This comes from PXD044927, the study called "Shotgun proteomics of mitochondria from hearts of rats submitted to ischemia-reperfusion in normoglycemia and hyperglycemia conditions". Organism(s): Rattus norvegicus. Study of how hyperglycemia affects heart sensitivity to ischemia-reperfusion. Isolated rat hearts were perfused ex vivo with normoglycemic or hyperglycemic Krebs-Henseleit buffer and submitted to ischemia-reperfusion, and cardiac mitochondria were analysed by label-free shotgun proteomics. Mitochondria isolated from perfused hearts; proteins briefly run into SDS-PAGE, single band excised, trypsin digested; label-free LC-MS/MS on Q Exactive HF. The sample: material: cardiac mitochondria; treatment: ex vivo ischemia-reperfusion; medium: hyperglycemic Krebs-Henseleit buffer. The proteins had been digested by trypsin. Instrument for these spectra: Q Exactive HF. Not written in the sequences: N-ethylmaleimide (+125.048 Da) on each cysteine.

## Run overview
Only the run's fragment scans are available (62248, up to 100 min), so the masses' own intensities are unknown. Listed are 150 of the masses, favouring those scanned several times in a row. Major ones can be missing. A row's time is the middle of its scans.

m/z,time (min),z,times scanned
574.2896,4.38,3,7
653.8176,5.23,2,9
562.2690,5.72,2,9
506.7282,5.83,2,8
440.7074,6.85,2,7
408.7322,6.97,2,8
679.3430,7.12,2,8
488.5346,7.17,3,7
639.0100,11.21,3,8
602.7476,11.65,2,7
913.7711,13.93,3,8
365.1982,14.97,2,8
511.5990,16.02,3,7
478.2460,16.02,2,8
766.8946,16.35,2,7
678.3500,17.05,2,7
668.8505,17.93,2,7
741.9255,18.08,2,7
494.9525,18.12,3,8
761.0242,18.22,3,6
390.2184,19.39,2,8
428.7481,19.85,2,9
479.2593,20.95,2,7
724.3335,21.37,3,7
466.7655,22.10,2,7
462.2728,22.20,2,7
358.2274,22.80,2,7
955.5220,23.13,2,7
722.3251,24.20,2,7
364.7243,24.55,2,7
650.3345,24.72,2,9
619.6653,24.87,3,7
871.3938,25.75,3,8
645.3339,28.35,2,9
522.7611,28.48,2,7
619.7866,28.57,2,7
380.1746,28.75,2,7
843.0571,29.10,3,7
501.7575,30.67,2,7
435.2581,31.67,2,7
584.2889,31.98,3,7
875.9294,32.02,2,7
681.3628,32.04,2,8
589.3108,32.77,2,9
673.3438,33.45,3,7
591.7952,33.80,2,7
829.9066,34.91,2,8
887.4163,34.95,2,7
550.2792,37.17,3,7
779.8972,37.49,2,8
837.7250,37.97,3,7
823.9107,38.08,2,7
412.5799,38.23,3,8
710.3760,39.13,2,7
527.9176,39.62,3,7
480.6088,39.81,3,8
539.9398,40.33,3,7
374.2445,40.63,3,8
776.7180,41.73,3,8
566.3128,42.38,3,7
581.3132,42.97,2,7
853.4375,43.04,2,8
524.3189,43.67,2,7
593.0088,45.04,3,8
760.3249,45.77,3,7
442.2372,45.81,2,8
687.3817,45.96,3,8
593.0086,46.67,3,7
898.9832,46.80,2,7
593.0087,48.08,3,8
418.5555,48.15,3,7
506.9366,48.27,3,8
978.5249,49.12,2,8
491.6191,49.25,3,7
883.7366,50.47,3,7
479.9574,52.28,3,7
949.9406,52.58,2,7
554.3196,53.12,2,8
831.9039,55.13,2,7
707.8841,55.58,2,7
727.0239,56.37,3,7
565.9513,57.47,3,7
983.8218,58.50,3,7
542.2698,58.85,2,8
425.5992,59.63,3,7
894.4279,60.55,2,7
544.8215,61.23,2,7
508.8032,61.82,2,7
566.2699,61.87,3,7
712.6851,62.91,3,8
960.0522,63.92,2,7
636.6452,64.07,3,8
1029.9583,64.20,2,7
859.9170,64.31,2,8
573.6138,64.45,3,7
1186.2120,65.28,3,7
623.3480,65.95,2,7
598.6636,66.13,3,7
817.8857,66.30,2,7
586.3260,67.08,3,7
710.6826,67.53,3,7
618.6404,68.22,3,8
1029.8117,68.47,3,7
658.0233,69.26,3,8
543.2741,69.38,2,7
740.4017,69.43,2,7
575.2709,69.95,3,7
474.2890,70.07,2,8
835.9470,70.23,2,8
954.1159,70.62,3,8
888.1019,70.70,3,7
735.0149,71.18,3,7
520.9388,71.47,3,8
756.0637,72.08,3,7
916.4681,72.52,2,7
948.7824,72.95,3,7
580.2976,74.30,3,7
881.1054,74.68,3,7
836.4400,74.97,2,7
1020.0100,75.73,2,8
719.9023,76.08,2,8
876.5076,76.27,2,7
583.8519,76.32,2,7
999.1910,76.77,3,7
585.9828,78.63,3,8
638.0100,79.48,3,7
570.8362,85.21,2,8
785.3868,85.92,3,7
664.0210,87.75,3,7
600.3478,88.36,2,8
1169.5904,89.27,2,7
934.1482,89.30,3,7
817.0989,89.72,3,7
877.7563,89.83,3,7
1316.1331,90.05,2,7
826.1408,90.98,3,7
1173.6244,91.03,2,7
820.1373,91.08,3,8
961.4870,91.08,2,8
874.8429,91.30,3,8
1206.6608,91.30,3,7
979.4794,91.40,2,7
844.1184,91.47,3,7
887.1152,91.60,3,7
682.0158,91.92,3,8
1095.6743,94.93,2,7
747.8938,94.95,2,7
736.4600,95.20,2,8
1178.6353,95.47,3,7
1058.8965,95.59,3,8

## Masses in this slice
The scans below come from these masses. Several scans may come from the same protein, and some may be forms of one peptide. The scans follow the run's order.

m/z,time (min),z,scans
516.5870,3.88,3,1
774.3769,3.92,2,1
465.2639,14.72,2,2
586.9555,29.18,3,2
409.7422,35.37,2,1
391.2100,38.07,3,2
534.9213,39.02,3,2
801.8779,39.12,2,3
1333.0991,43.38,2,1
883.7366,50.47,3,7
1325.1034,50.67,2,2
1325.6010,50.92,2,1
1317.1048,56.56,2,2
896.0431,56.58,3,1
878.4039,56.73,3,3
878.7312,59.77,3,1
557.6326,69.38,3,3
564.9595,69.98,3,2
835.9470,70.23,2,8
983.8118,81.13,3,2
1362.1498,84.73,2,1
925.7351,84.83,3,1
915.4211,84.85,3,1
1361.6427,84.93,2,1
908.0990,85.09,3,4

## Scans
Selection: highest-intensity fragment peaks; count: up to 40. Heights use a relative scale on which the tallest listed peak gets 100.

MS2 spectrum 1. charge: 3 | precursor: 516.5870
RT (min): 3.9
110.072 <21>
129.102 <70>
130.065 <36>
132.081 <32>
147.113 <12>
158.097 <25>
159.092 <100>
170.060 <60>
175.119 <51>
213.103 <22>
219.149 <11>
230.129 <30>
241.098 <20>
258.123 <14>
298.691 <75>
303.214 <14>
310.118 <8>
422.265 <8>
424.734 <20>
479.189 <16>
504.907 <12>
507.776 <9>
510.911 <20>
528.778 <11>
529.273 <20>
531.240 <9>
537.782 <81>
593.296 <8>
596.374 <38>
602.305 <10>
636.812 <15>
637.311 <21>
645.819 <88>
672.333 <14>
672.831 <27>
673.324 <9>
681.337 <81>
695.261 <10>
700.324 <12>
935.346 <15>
What each peak is:
| m/z | ion |
|---|---|
| 175.119 | y1 +R |
| 303.214 | y2 +K |
| 596.374 | y4 +HR |
| 298.691 | y4++ |
| 424.734 | y6++ +HD |
| 537.782 | y8++ +PE |
| 602.305 | y9++ +E |
| 645.819 | y10++ +S |
| 681.337 | y11++ +A |
| 258.123 | b2 +WA |
| 528.778 | y8-H2O++ |
| 529.273 | y8-NH3++ |
| 593.296 | y9-H2O++ |
| 636.812 | y10-H2O++ |
| 637.311 | y10-NH3++ |
| 672.333 | y11-H2O++ |
| 230.129 | a2 |
| 510.911 | prec-NH3+++ |
| 422.265 | int(HRK) |
| 479.189 | int(PEHD) |
| 110.072 | H immonium |
| 159.092 | W immonium |
Hits:
#1 WASEPEHDHRKR (99%)

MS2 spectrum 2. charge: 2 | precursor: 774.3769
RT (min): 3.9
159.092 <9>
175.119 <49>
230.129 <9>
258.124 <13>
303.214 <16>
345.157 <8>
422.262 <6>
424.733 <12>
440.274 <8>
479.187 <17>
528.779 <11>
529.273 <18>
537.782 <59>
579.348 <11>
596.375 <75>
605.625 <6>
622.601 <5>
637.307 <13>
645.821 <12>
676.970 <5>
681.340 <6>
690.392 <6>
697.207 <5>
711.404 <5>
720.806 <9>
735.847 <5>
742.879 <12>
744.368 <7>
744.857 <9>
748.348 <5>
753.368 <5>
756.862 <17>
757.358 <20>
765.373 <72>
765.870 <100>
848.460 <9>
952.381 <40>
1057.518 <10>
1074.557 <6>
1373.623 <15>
Same neutral mass as scan 1, in a different charge state and at about the same time. Shared peaks include that scan's b2, y1, y2, y4, y6++, y8++, y10++ and y11++.
What each peak is:
| m/z | ion |
|---|---|
| 175.119 | y1 +R |
| 303.214 | y2 +K |
| 596.375 | y4 +HR |
| 711.404 | y5 +D |
| 848.460 | y6 +H |
| 424.733 | y6++ |
| 1074.557 | y8 +PE |
| 537.782 | y8++ |
| 645.821 | y10++ +SE |
| 681.340 | y11++ +A |
| 258.124 | b2 +WA |
| 345.157 | b3 +S |
| 952.381 | b8 |
| 1373.623 | b11 +HRK |
| 579.348 | y4-NH3 |
| 528.779 | y8-H2O++ |
| 529.273 | y8-NH3++ |
| 637.307 | y10-NH3++ |
| 230.129 | a2 |
| 765.373 | prec-H2O++ |
| 765.870 | prec-NH3++ |
| 422.262 | int(HRK) |
| 479.187 | int(PEHD) |
| 159.092 | W immonium |
Hits:
#1 WASEPEHDHRKR (99%)

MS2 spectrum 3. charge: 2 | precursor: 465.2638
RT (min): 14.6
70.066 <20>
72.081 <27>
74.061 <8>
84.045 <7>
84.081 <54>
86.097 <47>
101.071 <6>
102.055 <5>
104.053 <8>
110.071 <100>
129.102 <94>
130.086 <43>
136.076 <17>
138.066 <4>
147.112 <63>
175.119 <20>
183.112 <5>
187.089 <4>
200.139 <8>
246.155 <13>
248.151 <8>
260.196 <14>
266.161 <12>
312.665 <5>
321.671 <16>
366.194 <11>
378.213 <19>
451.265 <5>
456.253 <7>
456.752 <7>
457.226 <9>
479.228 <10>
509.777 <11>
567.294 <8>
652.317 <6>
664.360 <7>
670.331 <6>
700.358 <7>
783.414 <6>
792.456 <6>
What each peak is:
| m/z | ion |
|---|---|
| 147.112 | y1 +K |
| 260.196 | y2 +L |
| 664.360 | y5 +W(diox)SV |
| 792.456 | y6 +K |
| 266.161 | b2 +HK |
| 670.331 | b5 +W(diox)SV |
| 783.414 | b6 +L |
| 129.102 | y1-H2O |
| 130.086 | y1-NH3 |
| 248.151 | b2-H2O |
| 652.317 | b5-H2O |
| 456.253 | prec-H2O++ |
| 456.752 | prec-NH3++ |
| 72.081 | V immonium |
| 84.081 | K-NH3 immonium |
| 86.097 | L/I immonium |
| 110.071 | H immonium |
Hits:
#1 HKW(diox)SVLK (85%)

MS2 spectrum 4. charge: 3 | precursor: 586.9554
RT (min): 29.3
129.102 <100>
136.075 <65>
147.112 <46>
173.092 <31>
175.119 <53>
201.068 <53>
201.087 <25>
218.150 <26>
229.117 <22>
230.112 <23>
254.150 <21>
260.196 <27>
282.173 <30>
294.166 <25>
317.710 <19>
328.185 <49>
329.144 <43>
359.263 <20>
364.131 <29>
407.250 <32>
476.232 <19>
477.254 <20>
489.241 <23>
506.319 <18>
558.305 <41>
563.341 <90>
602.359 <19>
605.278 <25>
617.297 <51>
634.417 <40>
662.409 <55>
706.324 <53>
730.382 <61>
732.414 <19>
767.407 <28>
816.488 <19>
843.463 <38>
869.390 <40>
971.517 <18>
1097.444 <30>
What each peak is:
| m/z | ion |
|---|---|
| 147.112 | y1 +K |
| 218.150 | y2 +A |
| 476.232 | y4 +EE |
| 605.278 | y5 +E |
| 706.324 | y6 +T |
| 869.390 | y7 +Y |
| 1097.444 | y8 +C |
| 294.166 | b2 +RH |
| 407.250 | b3 +L |
| 506.319 | b4 +V |
| 563.341 | b5 +G |
| 282.173 | b5++ |
| 662.409 | b6 +V |
| 129.102 | y1-H2O |
| 634.417 | a6 |
| 136.075 | Y immonium |
Hits:
#1 RHLVGVCYTEEEAK (99%)

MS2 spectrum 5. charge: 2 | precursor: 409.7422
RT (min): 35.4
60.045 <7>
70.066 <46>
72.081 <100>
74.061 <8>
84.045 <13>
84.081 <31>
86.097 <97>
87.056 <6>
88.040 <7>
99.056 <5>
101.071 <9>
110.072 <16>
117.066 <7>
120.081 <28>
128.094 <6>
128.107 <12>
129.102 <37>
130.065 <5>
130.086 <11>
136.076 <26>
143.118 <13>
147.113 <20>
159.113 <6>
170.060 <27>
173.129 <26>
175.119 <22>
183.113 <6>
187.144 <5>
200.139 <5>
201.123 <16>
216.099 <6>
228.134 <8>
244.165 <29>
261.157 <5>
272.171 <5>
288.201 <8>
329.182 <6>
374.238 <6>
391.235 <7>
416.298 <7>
What each peak is: -
Hits: no reliable match

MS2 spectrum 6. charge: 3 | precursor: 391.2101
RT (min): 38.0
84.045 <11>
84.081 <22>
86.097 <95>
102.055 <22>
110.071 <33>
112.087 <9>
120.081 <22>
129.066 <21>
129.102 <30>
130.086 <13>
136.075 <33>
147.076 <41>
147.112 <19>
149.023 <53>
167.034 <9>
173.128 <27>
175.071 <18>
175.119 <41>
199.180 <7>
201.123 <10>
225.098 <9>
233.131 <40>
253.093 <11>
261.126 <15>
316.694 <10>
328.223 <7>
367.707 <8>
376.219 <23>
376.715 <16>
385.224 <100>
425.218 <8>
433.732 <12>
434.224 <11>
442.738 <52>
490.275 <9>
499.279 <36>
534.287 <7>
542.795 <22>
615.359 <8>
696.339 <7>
What each peak is:
| m/z | ion |
|---|---|
| 175.119 | y1 +R |
| 316.694 | y5++ |
| 385.224 | y6++ +H |
| 442.738 | y7++ +D |
| 499.279 | y8++ +L |
| 542.795 | y9++ +S |
| 175.071 | b2 +SS |
| 615.359 | y5-NH3 |
| 376.219 | y6-H2O++ |
| 376.715 | y6-NH3++ |
| 433.732 | y7-H2O++ |
| 434.224 | y7-NH3++ |
| 490.275 | y8-H2O++ |
| 534.287 | y9-NH3++ |
| 147.076 | a2 |
| 173.128 | int(SL-CO) |
| 201.123 | int(SL) |
| 225.098 | int(DH-CO) |
| 253.093 | int(DH) |
| 86.097 | L/I immonium |
| 110.071 | H immonium |
| 112.087 | R-NH3 immonium |
Hits:
#1 SSLDHTSIRR (99%)

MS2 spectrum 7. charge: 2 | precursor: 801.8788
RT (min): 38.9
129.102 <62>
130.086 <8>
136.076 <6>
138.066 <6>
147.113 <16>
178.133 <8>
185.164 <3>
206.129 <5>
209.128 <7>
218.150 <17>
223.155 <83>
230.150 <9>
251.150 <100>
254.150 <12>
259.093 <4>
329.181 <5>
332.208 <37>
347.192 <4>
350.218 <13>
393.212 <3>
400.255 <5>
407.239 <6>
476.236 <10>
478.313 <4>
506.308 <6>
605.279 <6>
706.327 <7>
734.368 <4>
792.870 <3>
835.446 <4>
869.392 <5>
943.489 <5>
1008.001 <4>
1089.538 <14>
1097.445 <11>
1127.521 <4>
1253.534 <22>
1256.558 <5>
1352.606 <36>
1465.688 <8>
Against scan 4, the neutral mass is about 156.10 Da lighter. The peaks in common include scan 4's y1, y2, y4, y5, y6, y7 and y8. Moved by the same mass: that scan's b3 to 251.150 (b2 here), b4 to 350.218 (b3 here), b5 to 407.239 (b4 here), b6 to 506.308 (b5 here).
What each peak is:
| m/z | ion |
|---|---|
| 147.113 | y1 +K |
| 218.150 | y2 +A |
| 347.192 | y3 +E |
| 476.236 | y4 +E |
| 605.279 | y5 +E |
| 706.327 | y6 +T |
| 869.392 | y7 +Y |
| 1097.445 | y8 +C |
| 1253.534 | y10 +GV |
| 1352.606 | y11 +V |
| 1465.688 | y12 +L |
| 251.150 | b2 +HL |
| 350.218 | b3 +V |
| 407.239 | b4 +G |
| 506.308 | b5 +V |
| 734.368 | b6 +C |
| 1127.521 | b9 +YTE |
| 1256.558 | b10 +E |
| 129.102 | y1-H2O |
| 130.086 | y1-NH3 |
| 329.181 | y3-H2O |
| 332.208 | b3-H2O |
| 223.155 | a2 |
| 478.313 | a5 |
| 792.870 | prec-H2O++ |
| 259.093 | int(EE) |
| 136.076 | Y immonium |
Hits:
#1 HLVGVCYTEEEAK (99%)

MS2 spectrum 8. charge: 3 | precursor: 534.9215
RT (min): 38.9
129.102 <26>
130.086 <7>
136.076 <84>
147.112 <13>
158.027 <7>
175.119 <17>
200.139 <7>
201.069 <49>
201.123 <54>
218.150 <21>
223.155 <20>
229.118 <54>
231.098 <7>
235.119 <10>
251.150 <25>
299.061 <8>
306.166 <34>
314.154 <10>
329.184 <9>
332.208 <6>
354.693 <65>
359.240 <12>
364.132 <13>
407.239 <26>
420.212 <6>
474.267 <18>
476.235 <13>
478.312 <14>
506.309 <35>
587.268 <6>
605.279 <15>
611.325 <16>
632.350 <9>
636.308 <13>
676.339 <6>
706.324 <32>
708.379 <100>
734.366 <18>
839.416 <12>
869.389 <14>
The same neutral mass as scan 7, in a different charge state and at about the same time. Shared peaks include scan 7's b5, b6, y1, y2, y4, y5, y6 and y7.
What each peak is:
| m/z | ion |
|---|---|
| 147.112 | y1 +K |
| 218.150 | y2 +A |
| 476.235 | y4 +EE |
| 605.279 | y5 +E |
| 706.324 | y6 +T |
| 869.389 | y7 +Y |
| 251.150 | b2 +HL |
| 407.239 | b4 +VG |
| 506.309 | b5 +V |
| 734.366 | b6 +C |
| 129.102 | y1-H2O |
| 130.086 | y1-NH3 |
| 200.139 | y2-H2O |
| 201.123 | y2-NH3 |
| 329.184 | y3-H2O |
| 587.268 | y5-H2O |
| 332.208 | b3-H2O |
| 223.155 | a2 |
| 478.312 | a5 |
| 231.098 | int(TE) |
| 136.076 | Y immonium |
Hits:
#1 HLVGVCYTEEEAK (99%)

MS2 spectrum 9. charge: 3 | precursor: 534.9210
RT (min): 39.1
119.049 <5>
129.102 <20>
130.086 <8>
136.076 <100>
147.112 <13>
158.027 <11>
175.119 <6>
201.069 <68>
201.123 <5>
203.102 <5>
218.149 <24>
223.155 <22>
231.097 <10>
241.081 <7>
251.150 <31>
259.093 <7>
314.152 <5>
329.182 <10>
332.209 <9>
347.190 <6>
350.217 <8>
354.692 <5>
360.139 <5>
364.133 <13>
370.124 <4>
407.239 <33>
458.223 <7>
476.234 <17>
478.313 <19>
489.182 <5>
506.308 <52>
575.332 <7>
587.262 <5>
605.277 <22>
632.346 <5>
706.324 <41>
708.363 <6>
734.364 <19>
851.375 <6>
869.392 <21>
Same precursor as scan 8 and at about the same time. Shared peaks include scan 8's b5, b6, y1, y2, y4, y5, y6 and y7.
What each peak is:
| m/z | ion |
|---|---|
| 147.112 | y1 +K |
| 218.149 | y2 +A |
| 347.190 | y3 +E |
| 476.234 | y4 +E |
| 605.277 | y5 +E |
| 706.324 | y6 +T |
| 869.392 | y7 +Y |
| 251.150 | b2 +HL |
| 350.217 | b3 +V |
| 407.239 | b4 +G |
| 506.308 | b5 +V |
| 734.364 | b6 +C |
| 129.102 | y1-H2O |
| 130.086 | y1-NH3 |
| 201.123 | y2-NH3 |
| 329.182 | y3-H2O |
| 458.223 | y4-H2O |
| 587.262 | y5-H2O |
| 851.375 | y7-H2O |
| 332.209 | b3-H2O |
| 223.155 | a2 |
| 478.313 | a5 |
| 203.102 | int(TE-CO) |
| 231.097 | int(TE) |
| 241.081 | int(EE-H2O) |
| 259.093 | int(EE) |
| 360.139 | int(TEE) |
| 489.182 | int(TEEE) |
| 136.076 | Y immonium |
Hits:
#1 HLVGVCYTEEEAK (99%)

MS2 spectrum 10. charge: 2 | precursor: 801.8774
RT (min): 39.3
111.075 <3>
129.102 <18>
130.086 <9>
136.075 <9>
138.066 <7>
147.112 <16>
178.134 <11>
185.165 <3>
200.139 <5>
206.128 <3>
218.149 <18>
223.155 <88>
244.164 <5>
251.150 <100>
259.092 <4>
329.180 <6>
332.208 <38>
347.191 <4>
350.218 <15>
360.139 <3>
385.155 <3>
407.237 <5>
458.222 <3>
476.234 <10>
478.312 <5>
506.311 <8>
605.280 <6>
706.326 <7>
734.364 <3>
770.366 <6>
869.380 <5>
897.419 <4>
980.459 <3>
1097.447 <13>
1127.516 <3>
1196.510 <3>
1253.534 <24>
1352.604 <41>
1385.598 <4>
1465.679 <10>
The same neutral mass as scan 9, at another charge and at about the same time. Shared peaks include scan 9's b6, y1, y2, y3, y4, y5, y6 and y7.
What each peak is:
| m/z | ion |
|---|---|
| 147.112 | y1 +K |
| 218.149 | y2 +A |
| 347.191 | y3 +E |
| 476.234 | y4 +E |
| 605.280 | y5 +E |
| 706.326 | y6 +T |
| 869.380 | y7 +Y |
| 1097.447 | y8 +C |
| 1196.510 | y9 +V |
| 1253.534 | y10 +G |
| 1352.604 | y11 +V |
| 1465.679 | y12 +L |
| 251.150 | b2 +HL |
| 350.218 | b3 +V |
| 407.237 | b4 +G |
| 506.311 | b5 +V |
| 734.364 | b6 +C |
| 897.419 | b7 +Y |
| 1127.516 | b9 +TE |
| 1385.598 | b11 +EE |
| 129.102 | y1-H2O |
| 130.086 | y1-NH3 |
| 200.139 | y2-H2O |
| 329.180 | y3-H2O |
| 458.222 | y4-H2O |
| 332.208 | b3-H2O |
| 980.459 | b8-H2O |
| 223.155 | a2 |
| 478.312 | a5 |
| 259.092 | int(EE) |
| 360.139 | int(TEE) |
| 385.155 | int(GVC) |
| 136.075 | Y immonium |
Hits:
#1 HLVGVCYTEEEAK (99%)

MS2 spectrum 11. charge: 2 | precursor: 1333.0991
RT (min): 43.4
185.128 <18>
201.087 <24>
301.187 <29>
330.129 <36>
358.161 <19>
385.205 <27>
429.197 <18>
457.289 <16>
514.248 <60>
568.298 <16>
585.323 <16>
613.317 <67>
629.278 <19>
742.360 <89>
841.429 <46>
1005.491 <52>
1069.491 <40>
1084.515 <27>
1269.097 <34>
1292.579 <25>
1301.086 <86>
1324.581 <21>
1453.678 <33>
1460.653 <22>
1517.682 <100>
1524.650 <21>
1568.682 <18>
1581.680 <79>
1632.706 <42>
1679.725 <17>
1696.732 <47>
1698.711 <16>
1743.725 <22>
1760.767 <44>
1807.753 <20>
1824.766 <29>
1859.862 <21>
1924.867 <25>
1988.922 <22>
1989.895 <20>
What each peak is:
| m/z | ion |
|---|---|
| 301.187 | y3 +PGK |
| 457.289 | y4 +R |
| 1069.491 | y9 |
| 1524.650 | y13 |
| 1581.680 | y14 +G |
| 1824.766 | y16 +QD |
| 185.128 | b2 +AL |
| 385.205 | b4 +AE |
| 514.248 | b5 +E |
| 613.317 | b6 +V |
| 742.360 | b7 +E |
| 841.429 | b8 +V |
| 1084.515 | b10 +QD |
| 1005.491 | y9-CH4SO |
| 1460.653 | y13-CH4SO |
| 1517.682 | y14-CH4SO |
| 1632.706 | y15-CH4SO |
| 1760.767 | y16-CH4SO |
| 1807.753 | y16-NH3 |
| 585.323 | a6 |
| 1324.581 | prec-NH3++ |
| 201.087 | int(AE) |
| 330.129 | int(AEE) |
| 358.161 | int(EEV) |
| 429.197 | int(AEEV) |
Hits:
#1 ALAEEVEVQDGPNEDGNM(ox)FM(ox)RPGK (99%)

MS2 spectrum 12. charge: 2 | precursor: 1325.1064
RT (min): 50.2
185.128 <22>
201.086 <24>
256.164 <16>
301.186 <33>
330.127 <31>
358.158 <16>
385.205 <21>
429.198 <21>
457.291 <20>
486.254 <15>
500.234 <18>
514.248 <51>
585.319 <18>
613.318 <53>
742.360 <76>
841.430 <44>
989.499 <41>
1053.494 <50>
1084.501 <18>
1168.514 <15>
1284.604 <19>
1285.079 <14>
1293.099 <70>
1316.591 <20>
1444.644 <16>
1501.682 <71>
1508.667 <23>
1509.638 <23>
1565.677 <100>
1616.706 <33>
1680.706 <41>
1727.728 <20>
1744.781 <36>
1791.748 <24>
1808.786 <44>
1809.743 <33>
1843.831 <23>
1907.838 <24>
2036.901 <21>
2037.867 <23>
Relative to scan 11, the neutral mass is about 15.99 Da lighter. Recurring here: scan 11's b4, b5, b6, b7, b8, b10, y3 and y4. Moved by the same mass: that scan's y9 to 1053.494, y13 to 1508.667, y14 to 1565.677, y16 to 1808.786.
What each peak is:
| m/z | ion |
|---|---|
| 301.186 | y3 +PGK |
| 457.291 | y4 +R |
| 1053.494 | y9 |
| 1168.514 | y10 +D |
| 1508.667 | y13 +PNE |
| 1565.677 | y14 +G |
| 1680.706 | y15 +D |
| 1808.786 | y16 +Q |
| 1907.838 | y17 +V |
| 2036.901 | y18 +E |
| 185.128 | b2 +AL |
| 256.164 | b3 +A |
| 385.205 | b4 +E |
| 514.248 | b5 +E |
| 613.318 | b6 +V |
| 742.360 | b7 +E |
| 841.430 | b8 +V |
| 1084.501 | b10 +QD |
| 989.499 | y9-CH4SO |
| 1501.682 | y14-CH4SO |
| 1616.706 | y15-CH4SO |
| 1791.748 | y16-NH3 |
| 1843.831 | y17-CH4SO |
| 486.254 | a5 |
| 585.319 | a6 |
| 1293.099 | prec-CH4SO++ |
| 1316.591 | prec-NH3++ |
| 201.086 | int(AE) |
| 330.127 | int(AEE) |
| 358.158 | int(EEV) |
| 429.198 | int(AEEV) |
Hits:
#1 ALAEEVEVQDGPNEDGNM(ox)FMRPGK (60%)
#2 ALAEEVEVQDGPNEDGNMFM(ox)RPGK (40%)
Localization is not certain.

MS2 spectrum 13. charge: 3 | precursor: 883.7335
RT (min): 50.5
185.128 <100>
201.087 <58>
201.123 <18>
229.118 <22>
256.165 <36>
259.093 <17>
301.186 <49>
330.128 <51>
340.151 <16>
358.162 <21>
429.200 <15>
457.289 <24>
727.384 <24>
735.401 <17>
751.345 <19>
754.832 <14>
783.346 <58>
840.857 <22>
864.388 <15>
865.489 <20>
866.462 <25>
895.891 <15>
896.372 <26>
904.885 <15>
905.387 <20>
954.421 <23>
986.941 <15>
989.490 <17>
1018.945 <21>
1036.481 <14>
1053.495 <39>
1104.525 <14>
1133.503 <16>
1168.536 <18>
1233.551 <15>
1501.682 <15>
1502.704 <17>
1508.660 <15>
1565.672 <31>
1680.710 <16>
Against scan 11, the neutral mass is about 16.00 Da lighter. The peaks in common include scan 11's b2, y3 and y4. Moved by the same mass: that scan's y9 to 1053.495, y13 to 1508.660, y14 to 1565.672.
What each peak is:
| m/z | ion |
|---|---|
| 301.186 | y3 +PGK |
| 457.289 | y4 +R |
| 735.401 | y6 +FM |
| 1053.495 | y9 +GNM(ox) |
| 1508.660 | y13 |
| 754.832 | y13++ |
| 1565.672 | y14 +G |
| 783.346 | y14++ |
| 1680.710 | y15 +D |
| 840.857 | y15++ |
| 904.885 | y16++ +Q |
| 954.421 | y17++ +V |
| 1018.945 | y18++ +E |
| 185.128 | b2 +AL |
| 256.165 | b3 +A |
| 1104.525 | y10-CH4SO |
| 1501.682 | y14-CH4SO |
| 751.345 | y14-CH4SO++ |
| 895.891 | y16-H2O++ |
| 896.372 | y16-NH3++ |
| 986.941 | y18-CH4SO++ |
| 201.087 | int(AE) |
| 201.123 | int(EV-CO) |
| 229.118 | int(EV) |
| 259.093 | int(EE) |
| 330.128 | int(AEE) |
| 340.151 | int(EEV-H2O) |
| 358.162 | int(EEV) |
| 429.200 | int(AEEV) |
| 905.387 | y16++ isotope |
Hits:
#1 ALAEEVEVQDGPNEDGNM(ox)FMRPGK (95%)

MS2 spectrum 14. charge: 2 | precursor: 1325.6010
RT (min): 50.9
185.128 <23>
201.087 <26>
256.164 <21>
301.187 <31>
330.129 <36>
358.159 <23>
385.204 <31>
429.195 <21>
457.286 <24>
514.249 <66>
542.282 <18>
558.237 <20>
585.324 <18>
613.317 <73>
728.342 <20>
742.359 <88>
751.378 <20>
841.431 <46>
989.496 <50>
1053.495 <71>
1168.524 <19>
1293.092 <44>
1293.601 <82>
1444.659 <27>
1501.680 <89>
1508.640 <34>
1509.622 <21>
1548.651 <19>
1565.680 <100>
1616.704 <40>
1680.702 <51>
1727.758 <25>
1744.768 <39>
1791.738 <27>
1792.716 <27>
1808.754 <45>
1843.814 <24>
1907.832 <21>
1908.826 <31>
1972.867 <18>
What each peak is:
| m/z | ion |
|---|---|
| 301.187 | y3 +PGK |
| 457.286 | y4 +R |
| 1053.495 | y9 |
| 1168.524 | y10 +D |
| 1565.680 | y14 |
| 1680.702 | y15 +D |
| 1808.754 | y16 +Q |
| 1907.832 | y17 +V |
| 185.128 | b2 +AL |
| 256.164 | b3 +A |
| 385.204 | b4 +E |
| 514.249 | b5 +E |
| 613.317 | b6 +V |
| 742.359 | b7 +E |
| 841.431 | b8 +V |
| 989.496 | y9-CH4SO |
| 1444.659 | y13-CH4SO |
| 1501.680 | y14-CH4SO |
| 1548.651 | y14-NH3 |
| 1616.704 | y15-CH4SO |
| 1744.768 | y16-CH4SO |
| 1791.738 | y16-NH3 |
| 1972.867 | y18-CH4SO |
| 585.324 | a6 |
| 1293.092 | prec-CH4SO++ |
| 201.087 | int(AE) |
| 330.129 | int(AEE) |
| 358.159 | int(EEV) |
| 429.195 | int(AEEV) |
| 1293.601 | prec-CH4SO++ isotope |
| 1908.826 | y17 isotope |
Hits:
#1 ALAEEVEVQDGPNEDGNMFM(ox)RPGK picked at isotope +1 (75%)
#2 ALAEEVEVQDGPNEDGNM(ox)FMRPGK picked at isotope +1 (25%)
Localization is not certain.

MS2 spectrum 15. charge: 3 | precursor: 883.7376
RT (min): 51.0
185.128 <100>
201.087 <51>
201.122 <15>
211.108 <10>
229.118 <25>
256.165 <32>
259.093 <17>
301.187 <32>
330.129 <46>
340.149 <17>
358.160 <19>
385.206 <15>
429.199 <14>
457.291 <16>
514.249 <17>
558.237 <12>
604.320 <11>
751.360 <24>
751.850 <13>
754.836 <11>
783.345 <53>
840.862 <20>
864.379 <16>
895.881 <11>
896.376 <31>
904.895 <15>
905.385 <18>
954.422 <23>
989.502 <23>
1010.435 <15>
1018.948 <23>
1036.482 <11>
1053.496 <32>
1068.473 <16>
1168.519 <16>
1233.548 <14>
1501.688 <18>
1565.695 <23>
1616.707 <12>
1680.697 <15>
The same precursor as scan 13. A modification may sit on another residue here, which would move the fragments between the two sites. Shared peaks include that scan's y13++, y14, y14++, y15, y15++, y16++, y17++ and y18++.
What each peak is:
| m/z | ion |
|---|---|
| 301.187 | y3 +PGK |
| 457.291 | y4 +R |
| 604.320 | y5 +M(ox) |
| 1053.496 | y9 |
| 1168.519 | y10 +D |
| 754.836 | y13++ +PNE |
| 1565.695 | y14 +G |
| 783.345 | y14++ |
| 1680.697 | y15 +D |
| 840.862 | y15++ |
| 904.895 | y16++ +Q |
| 954.422 | y17++ +V |
| 1018.948 | y18++ +E |
| 1068.473 | y19++ +V |
| 185.128 | b2 +AL |
| 256.165 | b3 +A |
| 385.206 | b4 +E |
| 514.249 | b5 +E |
| 989.502 | y9-CH4SO |
| 1036.482 | y9-NH3 |
| 1501.688 | y14-CH4SO |
| 1616.707 | y15-CH4SO |
| 895.881 | y16-H2O++ |
| 896.376 | y16-NH3++ |
| 1010.435 | y18-NH3++ |
| 201.087 | int(AE) |
| 201.122 | int(EV-CO) |
| 211.108 | int(EV-H2O) |
| 229.118 | int(EV) |
| 259.093 | int(EE) |
| 330.129 | int(AEE) |
| 340.149 | int(EEV-H2O) |
| 358.160 | int(EEV) |
| 429.199 | int(AEEV) |
Hits:
#1 ALAEEVEVQDGPNEDGNMFM(ox)RPGK (80%)
#2 ALAEEVEVQDGPNEDGNM(ox)FMRPGK (15%)
Localization is not certain.

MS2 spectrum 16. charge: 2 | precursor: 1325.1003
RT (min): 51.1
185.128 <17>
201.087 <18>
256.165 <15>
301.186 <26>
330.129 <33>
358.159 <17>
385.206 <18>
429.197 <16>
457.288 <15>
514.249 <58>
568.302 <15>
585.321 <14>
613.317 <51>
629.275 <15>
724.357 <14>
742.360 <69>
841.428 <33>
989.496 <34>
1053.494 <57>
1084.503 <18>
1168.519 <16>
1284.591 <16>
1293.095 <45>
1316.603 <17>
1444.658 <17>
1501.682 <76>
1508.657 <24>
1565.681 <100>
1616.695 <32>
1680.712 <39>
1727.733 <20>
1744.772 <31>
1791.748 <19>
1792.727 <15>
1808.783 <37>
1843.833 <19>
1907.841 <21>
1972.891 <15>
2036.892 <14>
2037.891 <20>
Same neutral mass as scan 13, at another charge. Recurring here: that scan's b2, b3, y3, y4, y9, y13, y14 and y15.
What each peak is:
| m/z | ion |
|---|---|
| 301.186 | y3 +PGK |
| 457.288 | y4 +R |
| 1053.494 | y9 |
| 1168.519 | y10 +D |
| 1508.657 | y13 +PNE |
| 1565.681 | y14 +G |
| 1680.712 | y15 +D |
| 1907.841 | y17 +VQ |
| 2036.892 | y18 +E |
| 185.128 | b2 +AL |
| 256.165 | b3 +A |
| 385.206 | b4 +E |
| 514.249 | b5 +E |
| 613.317 | b6 +V |
| 742.360 | b7 +E |
| 841.428 | b8 +V |
| 989.496 | y9-CH4SO |
| 1444.658 | y13-CH4SO |
| 1501.682 | y14-CH4SO |
| 1744.772 | y16-CH4SO |
| 1791.748 | y16-NH3 |
| 1843.833 | y17-CH4SO |
| 585.321 | a6 |
| 1293.095 | prec-CH4SO++ |
| 201.087 | int(AE) |
| 330.129 | int(AEE) |
| 358.159 | int(EEV) |
| 429.197 | int(AEEV) |
| 2037.891 | y18 isotope |
Hits:
#1 ALAEEVEVQDGPNEDGNM(ox)FMRPGK (65%)
#2 ALAEEVEVQDGPNEDGNMFM(ox)RPGK (35%)
Localization is not certain.

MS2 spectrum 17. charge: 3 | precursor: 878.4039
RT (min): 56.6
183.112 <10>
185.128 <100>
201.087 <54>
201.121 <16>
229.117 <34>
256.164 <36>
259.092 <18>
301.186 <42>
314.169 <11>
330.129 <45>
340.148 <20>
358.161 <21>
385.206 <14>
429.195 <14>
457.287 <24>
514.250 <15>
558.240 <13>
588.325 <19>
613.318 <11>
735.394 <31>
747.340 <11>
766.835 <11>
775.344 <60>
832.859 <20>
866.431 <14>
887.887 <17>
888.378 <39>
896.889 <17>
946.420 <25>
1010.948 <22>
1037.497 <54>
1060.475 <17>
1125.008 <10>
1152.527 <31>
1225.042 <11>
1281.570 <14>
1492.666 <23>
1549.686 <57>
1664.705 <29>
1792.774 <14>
Compared with scan 13, the neutral mass is about 15.99 Da lighter. Shared peaks include scan 13's b2, b3, y3, y4 and y6. Moved by the same mass, divided by the ion's charge: scan 13's y9 to 1037.497, y13 to 1492.666, y14 to 1549.686, y14++ to 775.344, y15 to 1664.705.
What each peak is:
| m/z | ion |
|---|---|
| 301.186 | y3 +PGK |
| 457.287 | y4 +R |
| 588.325 | y5 +M |
| 735.394 | y6 +F |
| 866.431 | y7 +M |
| 1037.497 | y9 +GN |
| 1152.527 | y10 +D |
| 1281.570 | y11 +E |
| 1492.666 | y13 +PN |
| 1549.686 | y14 +G |
| 775.344 | y14++ |
| 1664.705 | y15 +D |
| 832.859 | y15++ |
| 1792.774 | y16 +Q |
| 896.889 | y16++ |
| 946.420 | y17++ +V |
| 1010.948 | y18++ +E |
| 1060.475 | y19++ +V |
| 1125.008 | y20++ +E |
| 1225.042 | y22++ +AE |
| 185.128 | b2 +AL |
| 256.164 | b3 +A |
| 385.206 | b4 +E |
| 514.250 | b5 +E |
| 613.318 | b6 +V |
| 766.835 | y14-NH3++ |
| 887.887 | y16-H2O++ |
| 888.378 | y16-NH3++ |
| 201.087 | int(AE) |
| 201.121 | int(EV-CO) |
| 229.117 | int(EV) |
| 259.092 | int(EE) |
| 314.169 | int(LAE) |
| 330.129 | int(AEE) |
| 340.148 | int(EEV-H2O) |
| 358.161 | int(EEV) |
| 429.195 | int(AEEV) |
Hits:
#1 ALAEEVEVQDGPNEDGNMFMRPGK (99%)

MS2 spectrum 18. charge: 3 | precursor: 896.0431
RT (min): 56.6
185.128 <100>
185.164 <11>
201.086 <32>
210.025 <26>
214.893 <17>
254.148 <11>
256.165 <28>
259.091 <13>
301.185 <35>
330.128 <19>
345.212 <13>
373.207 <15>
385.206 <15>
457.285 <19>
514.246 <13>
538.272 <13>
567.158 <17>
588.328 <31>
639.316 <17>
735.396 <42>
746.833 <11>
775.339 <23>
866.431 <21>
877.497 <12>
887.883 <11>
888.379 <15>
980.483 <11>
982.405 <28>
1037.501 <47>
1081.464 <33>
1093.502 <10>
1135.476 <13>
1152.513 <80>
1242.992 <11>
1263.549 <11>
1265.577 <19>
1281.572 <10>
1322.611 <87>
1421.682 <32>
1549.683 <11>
Compared with scan 17, this peptide measures about 52.92 Da heavier. Recurring here: that scan's y5, y6, y7, y9, y10, y11, y14 and y14++. Moved by the same mass: that scan's b5 to 567.158.
What each peak is:
| m/z | ion |
|---|---|
| 301.185 | y3 +PGK |
| 457.285 | y4 +R |
| 588.328 | y5 +M |
| 735.396 | y6 +F |
| 866.431 | y7 +M |
| 980.483 | y8 +N |
| 1037.501 | y9 +G |
| 1152.513 | y10 +D |
| 1281.572 | y11 +E |
| 746.833 | y13++ +PN |
| 1549.683 | y14 +G |
| 775.339 | y14++ |
| 185.128 | b2 +AL |
| 256.165 | b3 +A |
| 385.206 | b4 +E |
| 567.158 | b5 +E(fe) |
| 1263.549 | y11-H2O |
| 887.883 | y16-H2O++ |
| 888.379 | y16-NH3++ |
| 1242.992 | y22-NH3++ |
| 201.086 | int(AE) |
Hits:
#1 ALAEEVEVQDGPNEDGNMFMRPGK with an iron(III) ion in place of three protons (+52.911 Da); the site is not settled (90%)

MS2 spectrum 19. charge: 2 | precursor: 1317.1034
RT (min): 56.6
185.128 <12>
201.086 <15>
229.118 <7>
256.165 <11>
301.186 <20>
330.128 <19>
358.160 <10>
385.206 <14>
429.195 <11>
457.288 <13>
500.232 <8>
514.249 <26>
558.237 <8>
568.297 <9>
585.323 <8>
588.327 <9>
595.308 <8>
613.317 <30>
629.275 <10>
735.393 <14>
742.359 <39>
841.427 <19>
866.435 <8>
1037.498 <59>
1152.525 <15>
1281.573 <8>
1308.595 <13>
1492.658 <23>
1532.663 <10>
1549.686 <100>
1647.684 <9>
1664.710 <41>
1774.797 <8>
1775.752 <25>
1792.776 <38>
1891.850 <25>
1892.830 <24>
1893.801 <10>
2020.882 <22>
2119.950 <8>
Same neutral mass as scan 17, at another charge and at about the same time. Recurring here: scan 17's y7, y9, y10, y11, y13, y14, y15 and y16.
What each peak is:
| m/z | ion |
|---|---|
| 301.186 | y3 +PGK |
| 457.288 | y4 +R |
| 588.327 | y5 +M |
| 735.393 | y6 +F |
| 866.435 | y7 +M |
| 1037.498 | y9 +GN |
| 1152.525 | y10 +D |
| 1281.573 | y11 +E |
| 1492.658 | y13 +PN |
| 1549.686 | y14 +G |
| 1664.710 | y15 +D |
| 1792.776 | y16 +Q |
| 1891.850 | y17 +V |
| 2020.882 | y18 +E |
| 2119.950 | y19 +V |
| 185.128 | b2 +AL |
| 256.165 | b3 +A |
| 385.206 | b4 +E |
| 514.249 | b5 +E |
| 613.317 | b6 +V |
| 742.359 | b7 +E |
| 841.427 | b8 +V |
| 1532.663 | y14-NH3 |
| 1647.684 | y15-NH3 |
| 1775.752 | y16-NH3 |
| 595.308 | b6-H2O |
| 585.323 | a6 |
| 1308.595 | prec-NH3++ |
| 201.086 | int(AE) |
| 229.118 | int(EV) |
| 330.128 | int(AEE) |
| 358.160 | int(EEV) |
| 429.195 | int(AEEV) |
Hits:
#1 ALAEEVEVQDGPNEDGNMFMRPGK (99%)

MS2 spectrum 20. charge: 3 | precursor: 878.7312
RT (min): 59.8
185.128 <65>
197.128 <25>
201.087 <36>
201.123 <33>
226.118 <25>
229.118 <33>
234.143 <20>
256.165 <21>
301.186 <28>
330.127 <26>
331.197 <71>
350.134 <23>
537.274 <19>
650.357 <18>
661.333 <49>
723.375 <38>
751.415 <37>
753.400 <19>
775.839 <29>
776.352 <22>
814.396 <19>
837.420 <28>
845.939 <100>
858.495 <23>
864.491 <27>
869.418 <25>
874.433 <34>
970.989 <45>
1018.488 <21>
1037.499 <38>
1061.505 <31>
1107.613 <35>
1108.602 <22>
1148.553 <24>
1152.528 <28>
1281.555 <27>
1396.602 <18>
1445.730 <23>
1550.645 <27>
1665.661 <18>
Compared with scan 19, this peptide measures about 0.98 Da heavier. Recurring here: scan 19's b2, b3, y3, y9, y10 and y11.
What each peak is:
| m/z | ion |
|---|---|
| 301.186 | y3 +PGK |
| 1037.499 | y9 |
| 1152.528 | y10 +D |
| 1281.555 | y11 +E |
| 1396.602 | y12 +N(deam) |
| 775.839 | y14++ +GP |
| 185.128 | b2 +AL |
| 256.165 | b3 +A |
| 330.127 | int(AEE) |
Hits:
#1 ALAEEVEVQDGPN(deam)EDGNMFMRPGK (90%)

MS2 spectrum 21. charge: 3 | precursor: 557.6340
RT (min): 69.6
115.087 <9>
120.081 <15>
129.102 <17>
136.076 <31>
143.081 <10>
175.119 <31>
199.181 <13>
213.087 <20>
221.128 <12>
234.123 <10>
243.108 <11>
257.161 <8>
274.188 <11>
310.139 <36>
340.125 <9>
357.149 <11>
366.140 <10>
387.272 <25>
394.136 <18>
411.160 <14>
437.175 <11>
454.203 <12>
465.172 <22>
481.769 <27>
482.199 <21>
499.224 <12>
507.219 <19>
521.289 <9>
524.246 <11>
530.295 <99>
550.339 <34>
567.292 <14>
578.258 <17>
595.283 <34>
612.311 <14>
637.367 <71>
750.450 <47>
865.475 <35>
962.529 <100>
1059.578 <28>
What each peak is:
| m/z | ion |
|---|---|
| 175.119 | y1 +R |
| 274.188 | y2 +V |
| 387.272 | y3 +I |
| 550.339 | y4 +Y |
| 637.367 | y5 +S |
| 750.450 | y6 +L |
| 865.475 | y7 +D |
| 962.529 | y8 +P |
| 481.769 | y8++ |
| 1059.578 | y9 +P |
| 530.295 | y9++ |
| 143.081 | b2 +AA |
| 499.224 | b6 |
| 612.311 | b7 +L |
| 257.161 | y2-NH3 |
| 521.289 | y9-H2O++ |
| 411.160 | b5-NH3 |
| 482.199 | b6-NH3 |
| 595.283 | b7-NH3 |
| 115.087 | a2 |
| 213.087 | int(PD) |
| 243.108 | int(NGA) |
| 310.139 | int(PPD) |
| 357.149 | int(ANNG) |
| 136.076 | Y immonium |
Hits:
#1 AANNGALPPDLSYIVR (99%)

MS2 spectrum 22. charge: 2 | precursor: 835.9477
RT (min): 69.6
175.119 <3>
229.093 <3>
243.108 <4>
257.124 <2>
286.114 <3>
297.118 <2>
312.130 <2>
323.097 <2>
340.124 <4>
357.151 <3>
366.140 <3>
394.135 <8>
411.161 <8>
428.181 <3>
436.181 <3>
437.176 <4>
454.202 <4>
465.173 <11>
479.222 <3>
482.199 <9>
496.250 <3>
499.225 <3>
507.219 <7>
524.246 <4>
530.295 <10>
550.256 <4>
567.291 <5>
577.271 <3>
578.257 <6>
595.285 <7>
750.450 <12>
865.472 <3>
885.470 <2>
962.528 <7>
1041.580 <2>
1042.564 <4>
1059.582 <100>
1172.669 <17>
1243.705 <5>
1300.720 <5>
The same neutral mass as scan 21, at another charge and at about the same time. The peaks in common include that scan's b6, y1, y6, y7, y8, y9 and y9++.
What each peak is:
| m/z | ion |
|---|---|
| 175.119 | y1 +R |
| 750.450 | y6 |
| 865.472 | y7 +D |
| 962.528 | y8 +P |
| 1059.582 | y9 +P |
| 530.295 | y9++ |
| 1172.669 | y10 +L |
| 1243.705 | y11 +A |
| 1300.720 | y12 +G |
| 257.124 | b3 +AAN |
| 499.225 | b6 +NGA |
| 1041.580 | y9-H2O |
| 1042.564 | y9-NH3 |
| 411.161 | b5-NH3 |
| 482.199 | b6-NH3 |
| 595.285 | b7-NH3 |
| 229.093 | int(NN) |
| 243.108 | int(NGA) |
| 286.114 | int(NNG) |
| 357.151 | int(ANNG) |
Hits:
#1 AANNGALPPDLSYIVR (99%)

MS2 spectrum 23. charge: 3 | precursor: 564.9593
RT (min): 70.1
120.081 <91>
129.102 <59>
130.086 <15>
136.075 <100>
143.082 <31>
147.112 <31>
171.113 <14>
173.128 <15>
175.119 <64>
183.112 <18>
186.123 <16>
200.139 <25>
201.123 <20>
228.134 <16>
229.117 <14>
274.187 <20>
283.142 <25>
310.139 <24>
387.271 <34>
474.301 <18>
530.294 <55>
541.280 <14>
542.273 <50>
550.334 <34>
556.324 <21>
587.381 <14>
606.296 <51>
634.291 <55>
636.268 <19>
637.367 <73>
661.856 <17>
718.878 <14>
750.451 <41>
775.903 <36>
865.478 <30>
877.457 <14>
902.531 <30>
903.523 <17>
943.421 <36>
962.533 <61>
What each peak is: -
Hits: unassigned

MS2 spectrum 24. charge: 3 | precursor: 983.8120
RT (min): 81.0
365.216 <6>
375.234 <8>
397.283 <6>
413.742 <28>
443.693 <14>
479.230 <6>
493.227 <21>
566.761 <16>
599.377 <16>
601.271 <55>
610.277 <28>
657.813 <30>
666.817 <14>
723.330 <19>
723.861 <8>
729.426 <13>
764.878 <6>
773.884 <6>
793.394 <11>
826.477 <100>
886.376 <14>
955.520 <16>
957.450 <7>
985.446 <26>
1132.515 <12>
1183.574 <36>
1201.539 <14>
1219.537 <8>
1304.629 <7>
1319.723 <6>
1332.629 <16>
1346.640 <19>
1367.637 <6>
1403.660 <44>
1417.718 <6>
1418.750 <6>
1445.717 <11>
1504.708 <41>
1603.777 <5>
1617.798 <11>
What each peak is:
| m/z | ion |
|---|---|
| 375.234 | y3 +SLR |
| 729.426 | y7 |
| 365.216 | y7++ |
| 826.477 | y8 +P |
| 413.742 | y8++ |
| 955.520 | y9 +E |
| 1183.574 | y10 +C |
| 1346.640 | y11 +Y |
| 1403.660 | y12 +G |
| 1504.708 | y13 +T |
| 1617.798 | y14 +L |
| 886.376 | b8 |
| 443.693 | b8++ |
| 985.446 | b9 +V |
| 493.227 | b9++ |
| 1132.515 | b10 +F |
| 566.761 | b10++ |
| 1219.537 | b11 +S |
| 610.277 | b11++ |
| 1332.629 | b12 +L |
| 666.817 | b12++ |
| 1445.717 | b13 +L |
| 773.884 | b14++ +T |
| 1603.777 | b15 +G |
| 1201.539 | b11-H2O |
| 601.271 | b11-H2O++ |
| 657.813 | b12-H2O++ |
| 764.878 | b14-H2O++ |
| 793.394 | b15-H2O++ |
| 957.450 | a9 |
| 1304.629 | a12 |
| 1417.718 | a13 |
Hits:
#1 ARHGGEDYVFSLLTGYCEPPTGVSLR (99%)

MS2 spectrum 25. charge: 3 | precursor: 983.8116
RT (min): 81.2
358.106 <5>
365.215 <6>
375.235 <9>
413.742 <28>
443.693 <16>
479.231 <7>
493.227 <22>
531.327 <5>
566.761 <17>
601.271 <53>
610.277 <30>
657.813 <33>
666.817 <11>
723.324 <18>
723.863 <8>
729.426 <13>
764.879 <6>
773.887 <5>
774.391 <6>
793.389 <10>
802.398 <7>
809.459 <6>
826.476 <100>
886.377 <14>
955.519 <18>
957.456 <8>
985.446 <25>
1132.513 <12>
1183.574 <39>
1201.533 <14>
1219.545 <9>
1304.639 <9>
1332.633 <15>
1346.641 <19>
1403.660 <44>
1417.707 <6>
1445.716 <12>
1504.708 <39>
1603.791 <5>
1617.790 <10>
The same precursor as scan 24 and at about the same time. Recurring here: scan 24's y8, y8++, y9, y10, y11, y12, y13 and y14.
What each peak is:
| m/z | ion |
|---|---|
| 375.235 | y3 +SLR |
| 531.327 | y5 +GV |
| 729.426 | y7 +PT |
| 365.215 | y7++ |
| 826.476 | y8 +P |
| 413.742 | y8++ |
| 955.519 | y9 +E |
| 1183.574 | y10 +C |
| 1346.641 | y11 +Y |
| 1403.660 | y12 +G |
| 1504.708 | y13 +T |
| 1617.790 | y14 +L |
| 886.377 | b8 |
| 443.693 | b8++ |
| 985.446 | b9 +V |
| 493.227 | b9++ |
| 1132.513 | b10 +F |
| 566.761 | b10++ |
| 1219.545 | b11 +S |
| 610.277 | b11++ |
| 1332.633 | b12 +L |
| 666.817 | b12++ |
| 1445.716 | b13 +L |
| 773.887 | b14++ +T |
| 1603.791 | b15 +G |
| 802.398 | b15++ |
| 1201.533 | b11-H2O |
| 601.271 | b11-H2O++ |
| 657.813 | b12-H2O++ |
| 764.879 | b14-H2O++ |
| 793.389 | b15-H2O++ |
| 957.456 | a9 |
| 1304.639 | a12 |
| 358.106 | int(CE) |
| 774.391 | b14++ isotope |
Hits:
#1 ARHGGEDYVFSLLTGYCEPPTGVSLR (99%)

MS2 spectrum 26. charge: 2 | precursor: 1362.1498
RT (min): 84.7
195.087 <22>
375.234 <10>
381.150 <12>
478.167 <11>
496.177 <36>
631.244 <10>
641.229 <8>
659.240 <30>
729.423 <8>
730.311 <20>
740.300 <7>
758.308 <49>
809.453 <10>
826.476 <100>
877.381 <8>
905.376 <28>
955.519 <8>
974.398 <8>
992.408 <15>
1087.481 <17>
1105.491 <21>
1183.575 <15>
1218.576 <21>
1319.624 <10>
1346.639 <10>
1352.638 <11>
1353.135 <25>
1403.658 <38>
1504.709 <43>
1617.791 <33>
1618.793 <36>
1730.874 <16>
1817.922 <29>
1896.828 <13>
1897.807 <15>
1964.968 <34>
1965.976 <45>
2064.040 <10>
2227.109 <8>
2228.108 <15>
What each peak is:
| m/z | ion |
|---|---|
| 375.234 | y3 +SLR |
| 729.423 | y7 |
| 826.476 | y8 +P |
| 955.519 | y9 +E |
| 1183.575 | y10 +C |
| 1346.639 | y11 +Y |
| 1403.658 | y12 +G |
| 1504.709 | y13 +T |
| 1617.791 | y14 +L |
| 1730.874 | y15 +L |
| 1964.968 | y17 +FS |
| 2064.040 | y18 +V |
| 2227.109 | y19 +Y |
| 195.087 | b2 +HG |
| 381.150 | b4 +GE |
| 496.177 | b5 +D |
| 659.240 | b6 +Y |
| 758.308 | b7 +V |
| 905.376 | b8 +F |
| 992.408 | b9 +S |
| 1105.491 | b10 +L |
| 1218.576 | b11 +L |
| 1319.624 | b12 +T |
| 809.453 | y8-NH3 |
| 478.167 | b5-H2O |
| 641.229 | b6-H2O |
| 740.300 | b7-H2O |
| 974.398 | b9-H2O |
| 1087.481 | b10-H2O |
| 631.244 | a6 |
| 730.311 | a7 |
| 877.381 | a8 |
| 1352.638 | prec-H2O++ |
| 1353.135 | prec-NH3++ |
| 1618.793 | y14 isotope |
| 1965.976 | y17 isotope |
| 2228.108 | y19 isotope |
Hits:
#1 HGGEDYVFSLLTGYCEPPTGVSLR picked at isotope +1 (99%)

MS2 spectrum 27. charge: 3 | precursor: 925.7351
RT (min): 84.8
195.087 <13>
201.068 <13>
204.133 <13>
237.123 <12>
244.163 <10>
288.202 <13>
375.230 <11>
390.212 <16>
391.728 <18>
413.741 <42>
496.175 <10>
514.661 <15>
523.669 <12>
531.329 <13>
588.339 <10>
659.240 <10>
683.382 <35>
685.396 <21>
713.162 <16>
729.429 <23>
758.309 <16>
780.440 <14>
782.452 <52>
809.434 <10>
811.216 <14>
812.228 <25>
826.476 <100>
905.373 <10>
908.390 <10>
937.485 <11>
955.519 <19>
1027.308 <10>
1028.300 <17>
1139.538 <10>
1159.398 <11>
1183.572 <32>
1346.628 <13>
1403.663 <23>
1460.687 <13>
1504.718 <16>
What each peak is: -
Hits: no reliable match

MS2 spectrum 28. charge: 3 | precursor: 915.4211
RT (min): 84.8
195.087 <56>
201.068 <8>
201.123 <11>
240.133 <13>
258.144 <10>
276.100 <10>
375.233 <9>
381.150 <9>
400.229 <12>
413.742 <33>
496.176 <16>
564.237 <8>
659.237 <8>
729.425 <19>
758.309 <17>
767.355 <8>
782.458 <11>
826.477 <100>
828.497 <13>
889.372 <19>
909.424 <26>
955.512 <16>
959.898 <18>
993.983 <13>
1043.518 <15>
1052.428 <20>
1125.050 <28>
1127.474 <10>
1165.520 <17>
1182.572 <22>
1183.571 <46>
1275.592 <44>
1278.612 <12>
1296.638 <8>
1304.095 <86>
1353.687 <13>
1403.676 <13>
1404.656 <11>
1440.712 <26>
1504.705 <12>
What each peak is: -
Hits: unassigned

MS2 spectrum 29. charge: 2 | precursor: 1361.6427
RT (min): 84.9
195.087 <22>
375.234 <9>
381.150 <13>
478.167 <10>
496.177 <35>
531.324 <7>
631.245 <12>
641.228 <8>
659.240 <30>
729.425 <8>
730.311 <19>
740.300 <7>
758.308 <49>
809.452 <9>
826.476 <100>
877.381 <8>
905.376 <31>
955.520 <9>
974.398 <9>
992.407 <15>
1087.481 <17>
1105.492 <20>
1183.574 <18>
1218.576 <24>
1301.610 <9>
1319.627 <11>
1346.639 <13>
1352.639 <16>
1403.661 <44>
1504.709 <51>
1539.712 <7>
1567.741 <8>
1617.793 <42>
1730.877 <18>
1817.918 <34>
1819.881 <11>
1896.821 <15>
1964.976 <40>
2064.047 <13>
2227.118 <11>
Against scan 25, this peptide measures about 227.14 Da lighter. Shared peaks include scan 25's y7, y8, y9, y10, y11, y12, y13 and y14. Shifted by that mass: scan 25's b8 to 659.240 (b6 here), b9 to 758.308 (b7 here), b10 to 905.376 (b8 here), b11 to 992.407 (b9 here), b12 to 1105.492 (b10 here).
What each peak is:
| m/z | ion |
|---|---|
| 375.234 | y3 +SLR |
| 531.324 | y5 +GV |
| 729.425 | y7 +PT |
| 826.476 | y8 +P |
| 955.520 | y9 +E |
| 1183.574 | y10 +C |
| 1346.639 | y11 +Y |
| 1403.661 | y12 +G |
| 1504.709 | y13 +T |
| 1617.793 | y14 +L |
| 1730.877 | y15 +L |
| 1817.918 | y16 +S |
| 1964.976 | y17 +F |
| 2064.047 | y18 +V |
| 2227.118 | y19 +Y |
| 195.087 | b2 +HG |
| 381.150 | b4 +GE |
| 496.177 | b5 +D |
| 659.240 | b6 +Y |
| 758.308 | b7 +V |
| 905.376 | b8 +F |
| 992.407 | b9 +S |
| 1105.492 | b10 +L |
| 1218.576 | b11 +L |
| 1319.627 | b12 +T |
| 1539.712 | b14 +GY |
| 1896.821 | b16 +CE |
| 809.452 | y8-NH3 |
| 478.167 | b5-H2O |
| 641.228 | b6-H2O |
| 740.300 | b7-H2O |
| 974.398 | b9-H2O |
| 1087.481 | b10-H2O |
| 1301.610 | b12-H2O |
| 631.245 | a6 |
| 730.311 | a7 |
| 877.381 | a8 |
| 1352.639 | prec-H2O++ |
Hits:
#1 HGGEDYVFSLLTGYCEPPTGVSLR (99%)

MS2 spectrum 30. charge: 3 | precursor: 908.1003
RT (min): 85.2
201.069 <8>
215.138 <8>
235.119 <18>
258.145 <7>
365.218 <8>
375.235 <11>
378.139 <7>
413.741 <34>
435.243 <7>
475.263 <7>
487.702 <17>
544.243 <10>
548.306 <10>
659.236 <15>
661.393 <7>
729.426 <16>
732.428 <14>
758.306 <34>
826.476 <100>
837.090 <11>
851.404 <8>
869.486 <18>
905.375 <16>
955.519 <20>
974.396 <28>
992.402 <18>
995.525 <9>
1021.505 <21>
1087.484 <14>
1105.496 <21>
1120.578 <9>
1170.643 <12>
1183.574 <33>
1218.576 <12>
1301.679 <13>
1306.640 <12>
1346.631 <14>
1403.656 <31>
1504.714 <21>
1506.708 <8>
The same neutral mass as scan 29, in a different charge state and at about the same time. Recurring here: scan 29's y3, y7, y8, y9, y10, y11, y12 and y13.
What each peak is:
| m/z | ion |
|---|---|
| 375.235 | y3 +SLR |
| 729.426 | y7 |
| 365.218 | y7++ |
| 826.476 | y8 +P |
| 413.741 | y8++ |
| 955.519 | y9 +E |
| 1183.574 | y10 +C |
| 1346.631 | y11 +Y |
| 1403.656 | y12 +G |
| 1504.714 | y13 +T |
| 659.236 | b6 |
| 758.306 | b7 +V |
| 905.375 | b8 +F |
| 992.402 | b9 +S |
| 1105.496 | b10 +L |
| 1218.576 | b11 +L |
| 974.396 | b9-H2O |
| 487.702 | b9-H2O++ |
| 1087.484 | b10-H2O |
| 544.243 | b10-H2O++ |
| 215.138 | int(LT) |
| 258.145 | int(TGV) |
Hits:
#1 HGGEDYVFSLLTGYCEPPTGVSLR (99%)

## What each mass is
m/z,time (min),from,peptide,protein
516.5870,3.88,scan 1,WASEPEHDHRKR,Cyc1
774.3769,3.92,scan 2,WASEPEHDHRKR,Cyc1
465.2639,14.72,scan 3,HKW(diox)SVLK,Cyc1
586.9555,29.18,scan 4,RHLVGVCYTEEEAK,Cyc1
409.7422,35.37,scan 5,unknown,-
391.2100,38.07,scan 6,SSLDHTSIRR,Cyc1
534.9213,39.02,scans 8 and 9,HLVGVCYTEEEAK,Cyc1
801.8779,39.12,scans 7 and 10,HLVGVCYTEEEAK,Cyc1
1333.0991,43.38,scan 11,ALAEEVEVQDGPNEDGNM(ox)FM(ox)RPGK,Cyc1
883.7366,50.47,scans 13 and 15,ALAEEVEVQDGPNEDGNM(ox)FMRPGK,Cyc1
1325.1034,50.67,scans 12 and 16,ALAEEVEVQDGPNEDGNM(ox)FMRPGK (site uncertain),Cyc1
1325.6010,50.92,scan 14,ALAEEVEVQDGPNEDGNMFM(ox)RPGK picked at isotope +1 (site uncertain),Cyc1
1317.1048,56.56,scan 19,ALAEEVEVQDGPNEDGNMFMRPGK,Cyc1
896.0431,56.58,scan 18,"ALAEEVEVQDGPNEDGNMFMRPGK plus an iron(III) ion in place of three protons (+52.911 Da), site not determined",Cyc1
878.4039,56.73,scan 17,ALAEEVEVQDGPNEDGNMFMRPGK,Cyc1
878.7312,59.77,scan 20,ALAEEVEVQDGPN(deam)EDGNMFMRPGK,Cyc1
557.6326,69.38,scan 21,AANNGALPPDLSYIVR,Cyc1
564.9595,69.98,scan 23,unknown,-
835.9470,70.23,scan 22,AANNGALPPDLSYIVR,Cyc1
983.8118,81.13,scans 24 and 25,ARHGGEDYVFSLLTGYCEPPTGVSLR,Cyc1
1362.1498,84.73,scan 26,HGGEDYVFSLLTGYCEPPTGVSLR picked at isotope +1,Cyc1
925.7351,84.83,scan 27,unknown,-
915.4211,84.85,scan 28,unknown,-
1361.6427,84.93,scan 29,HGGEDYVFSLLTGYCEPPTGVSLR,Cyc1
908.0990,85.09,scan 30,HGGEDYVFSLLTGYCEPPTGVSLR,Cyc1

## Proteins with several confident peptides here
- Scans 1, 2, 3, 4, 6, 7, 8, 9, 10, 11, 12, 13, 14, 15, 16, 17, 18, 19, 20, 21, 22, 24, 25, 26, 29 and 30: 9 peptides of Cytochrome c-1 (Cyc1, D3ZFQ8). These scans cover residues 104-113, 134-171, 188-229, 277-288 and 310-316 of its 326 residues.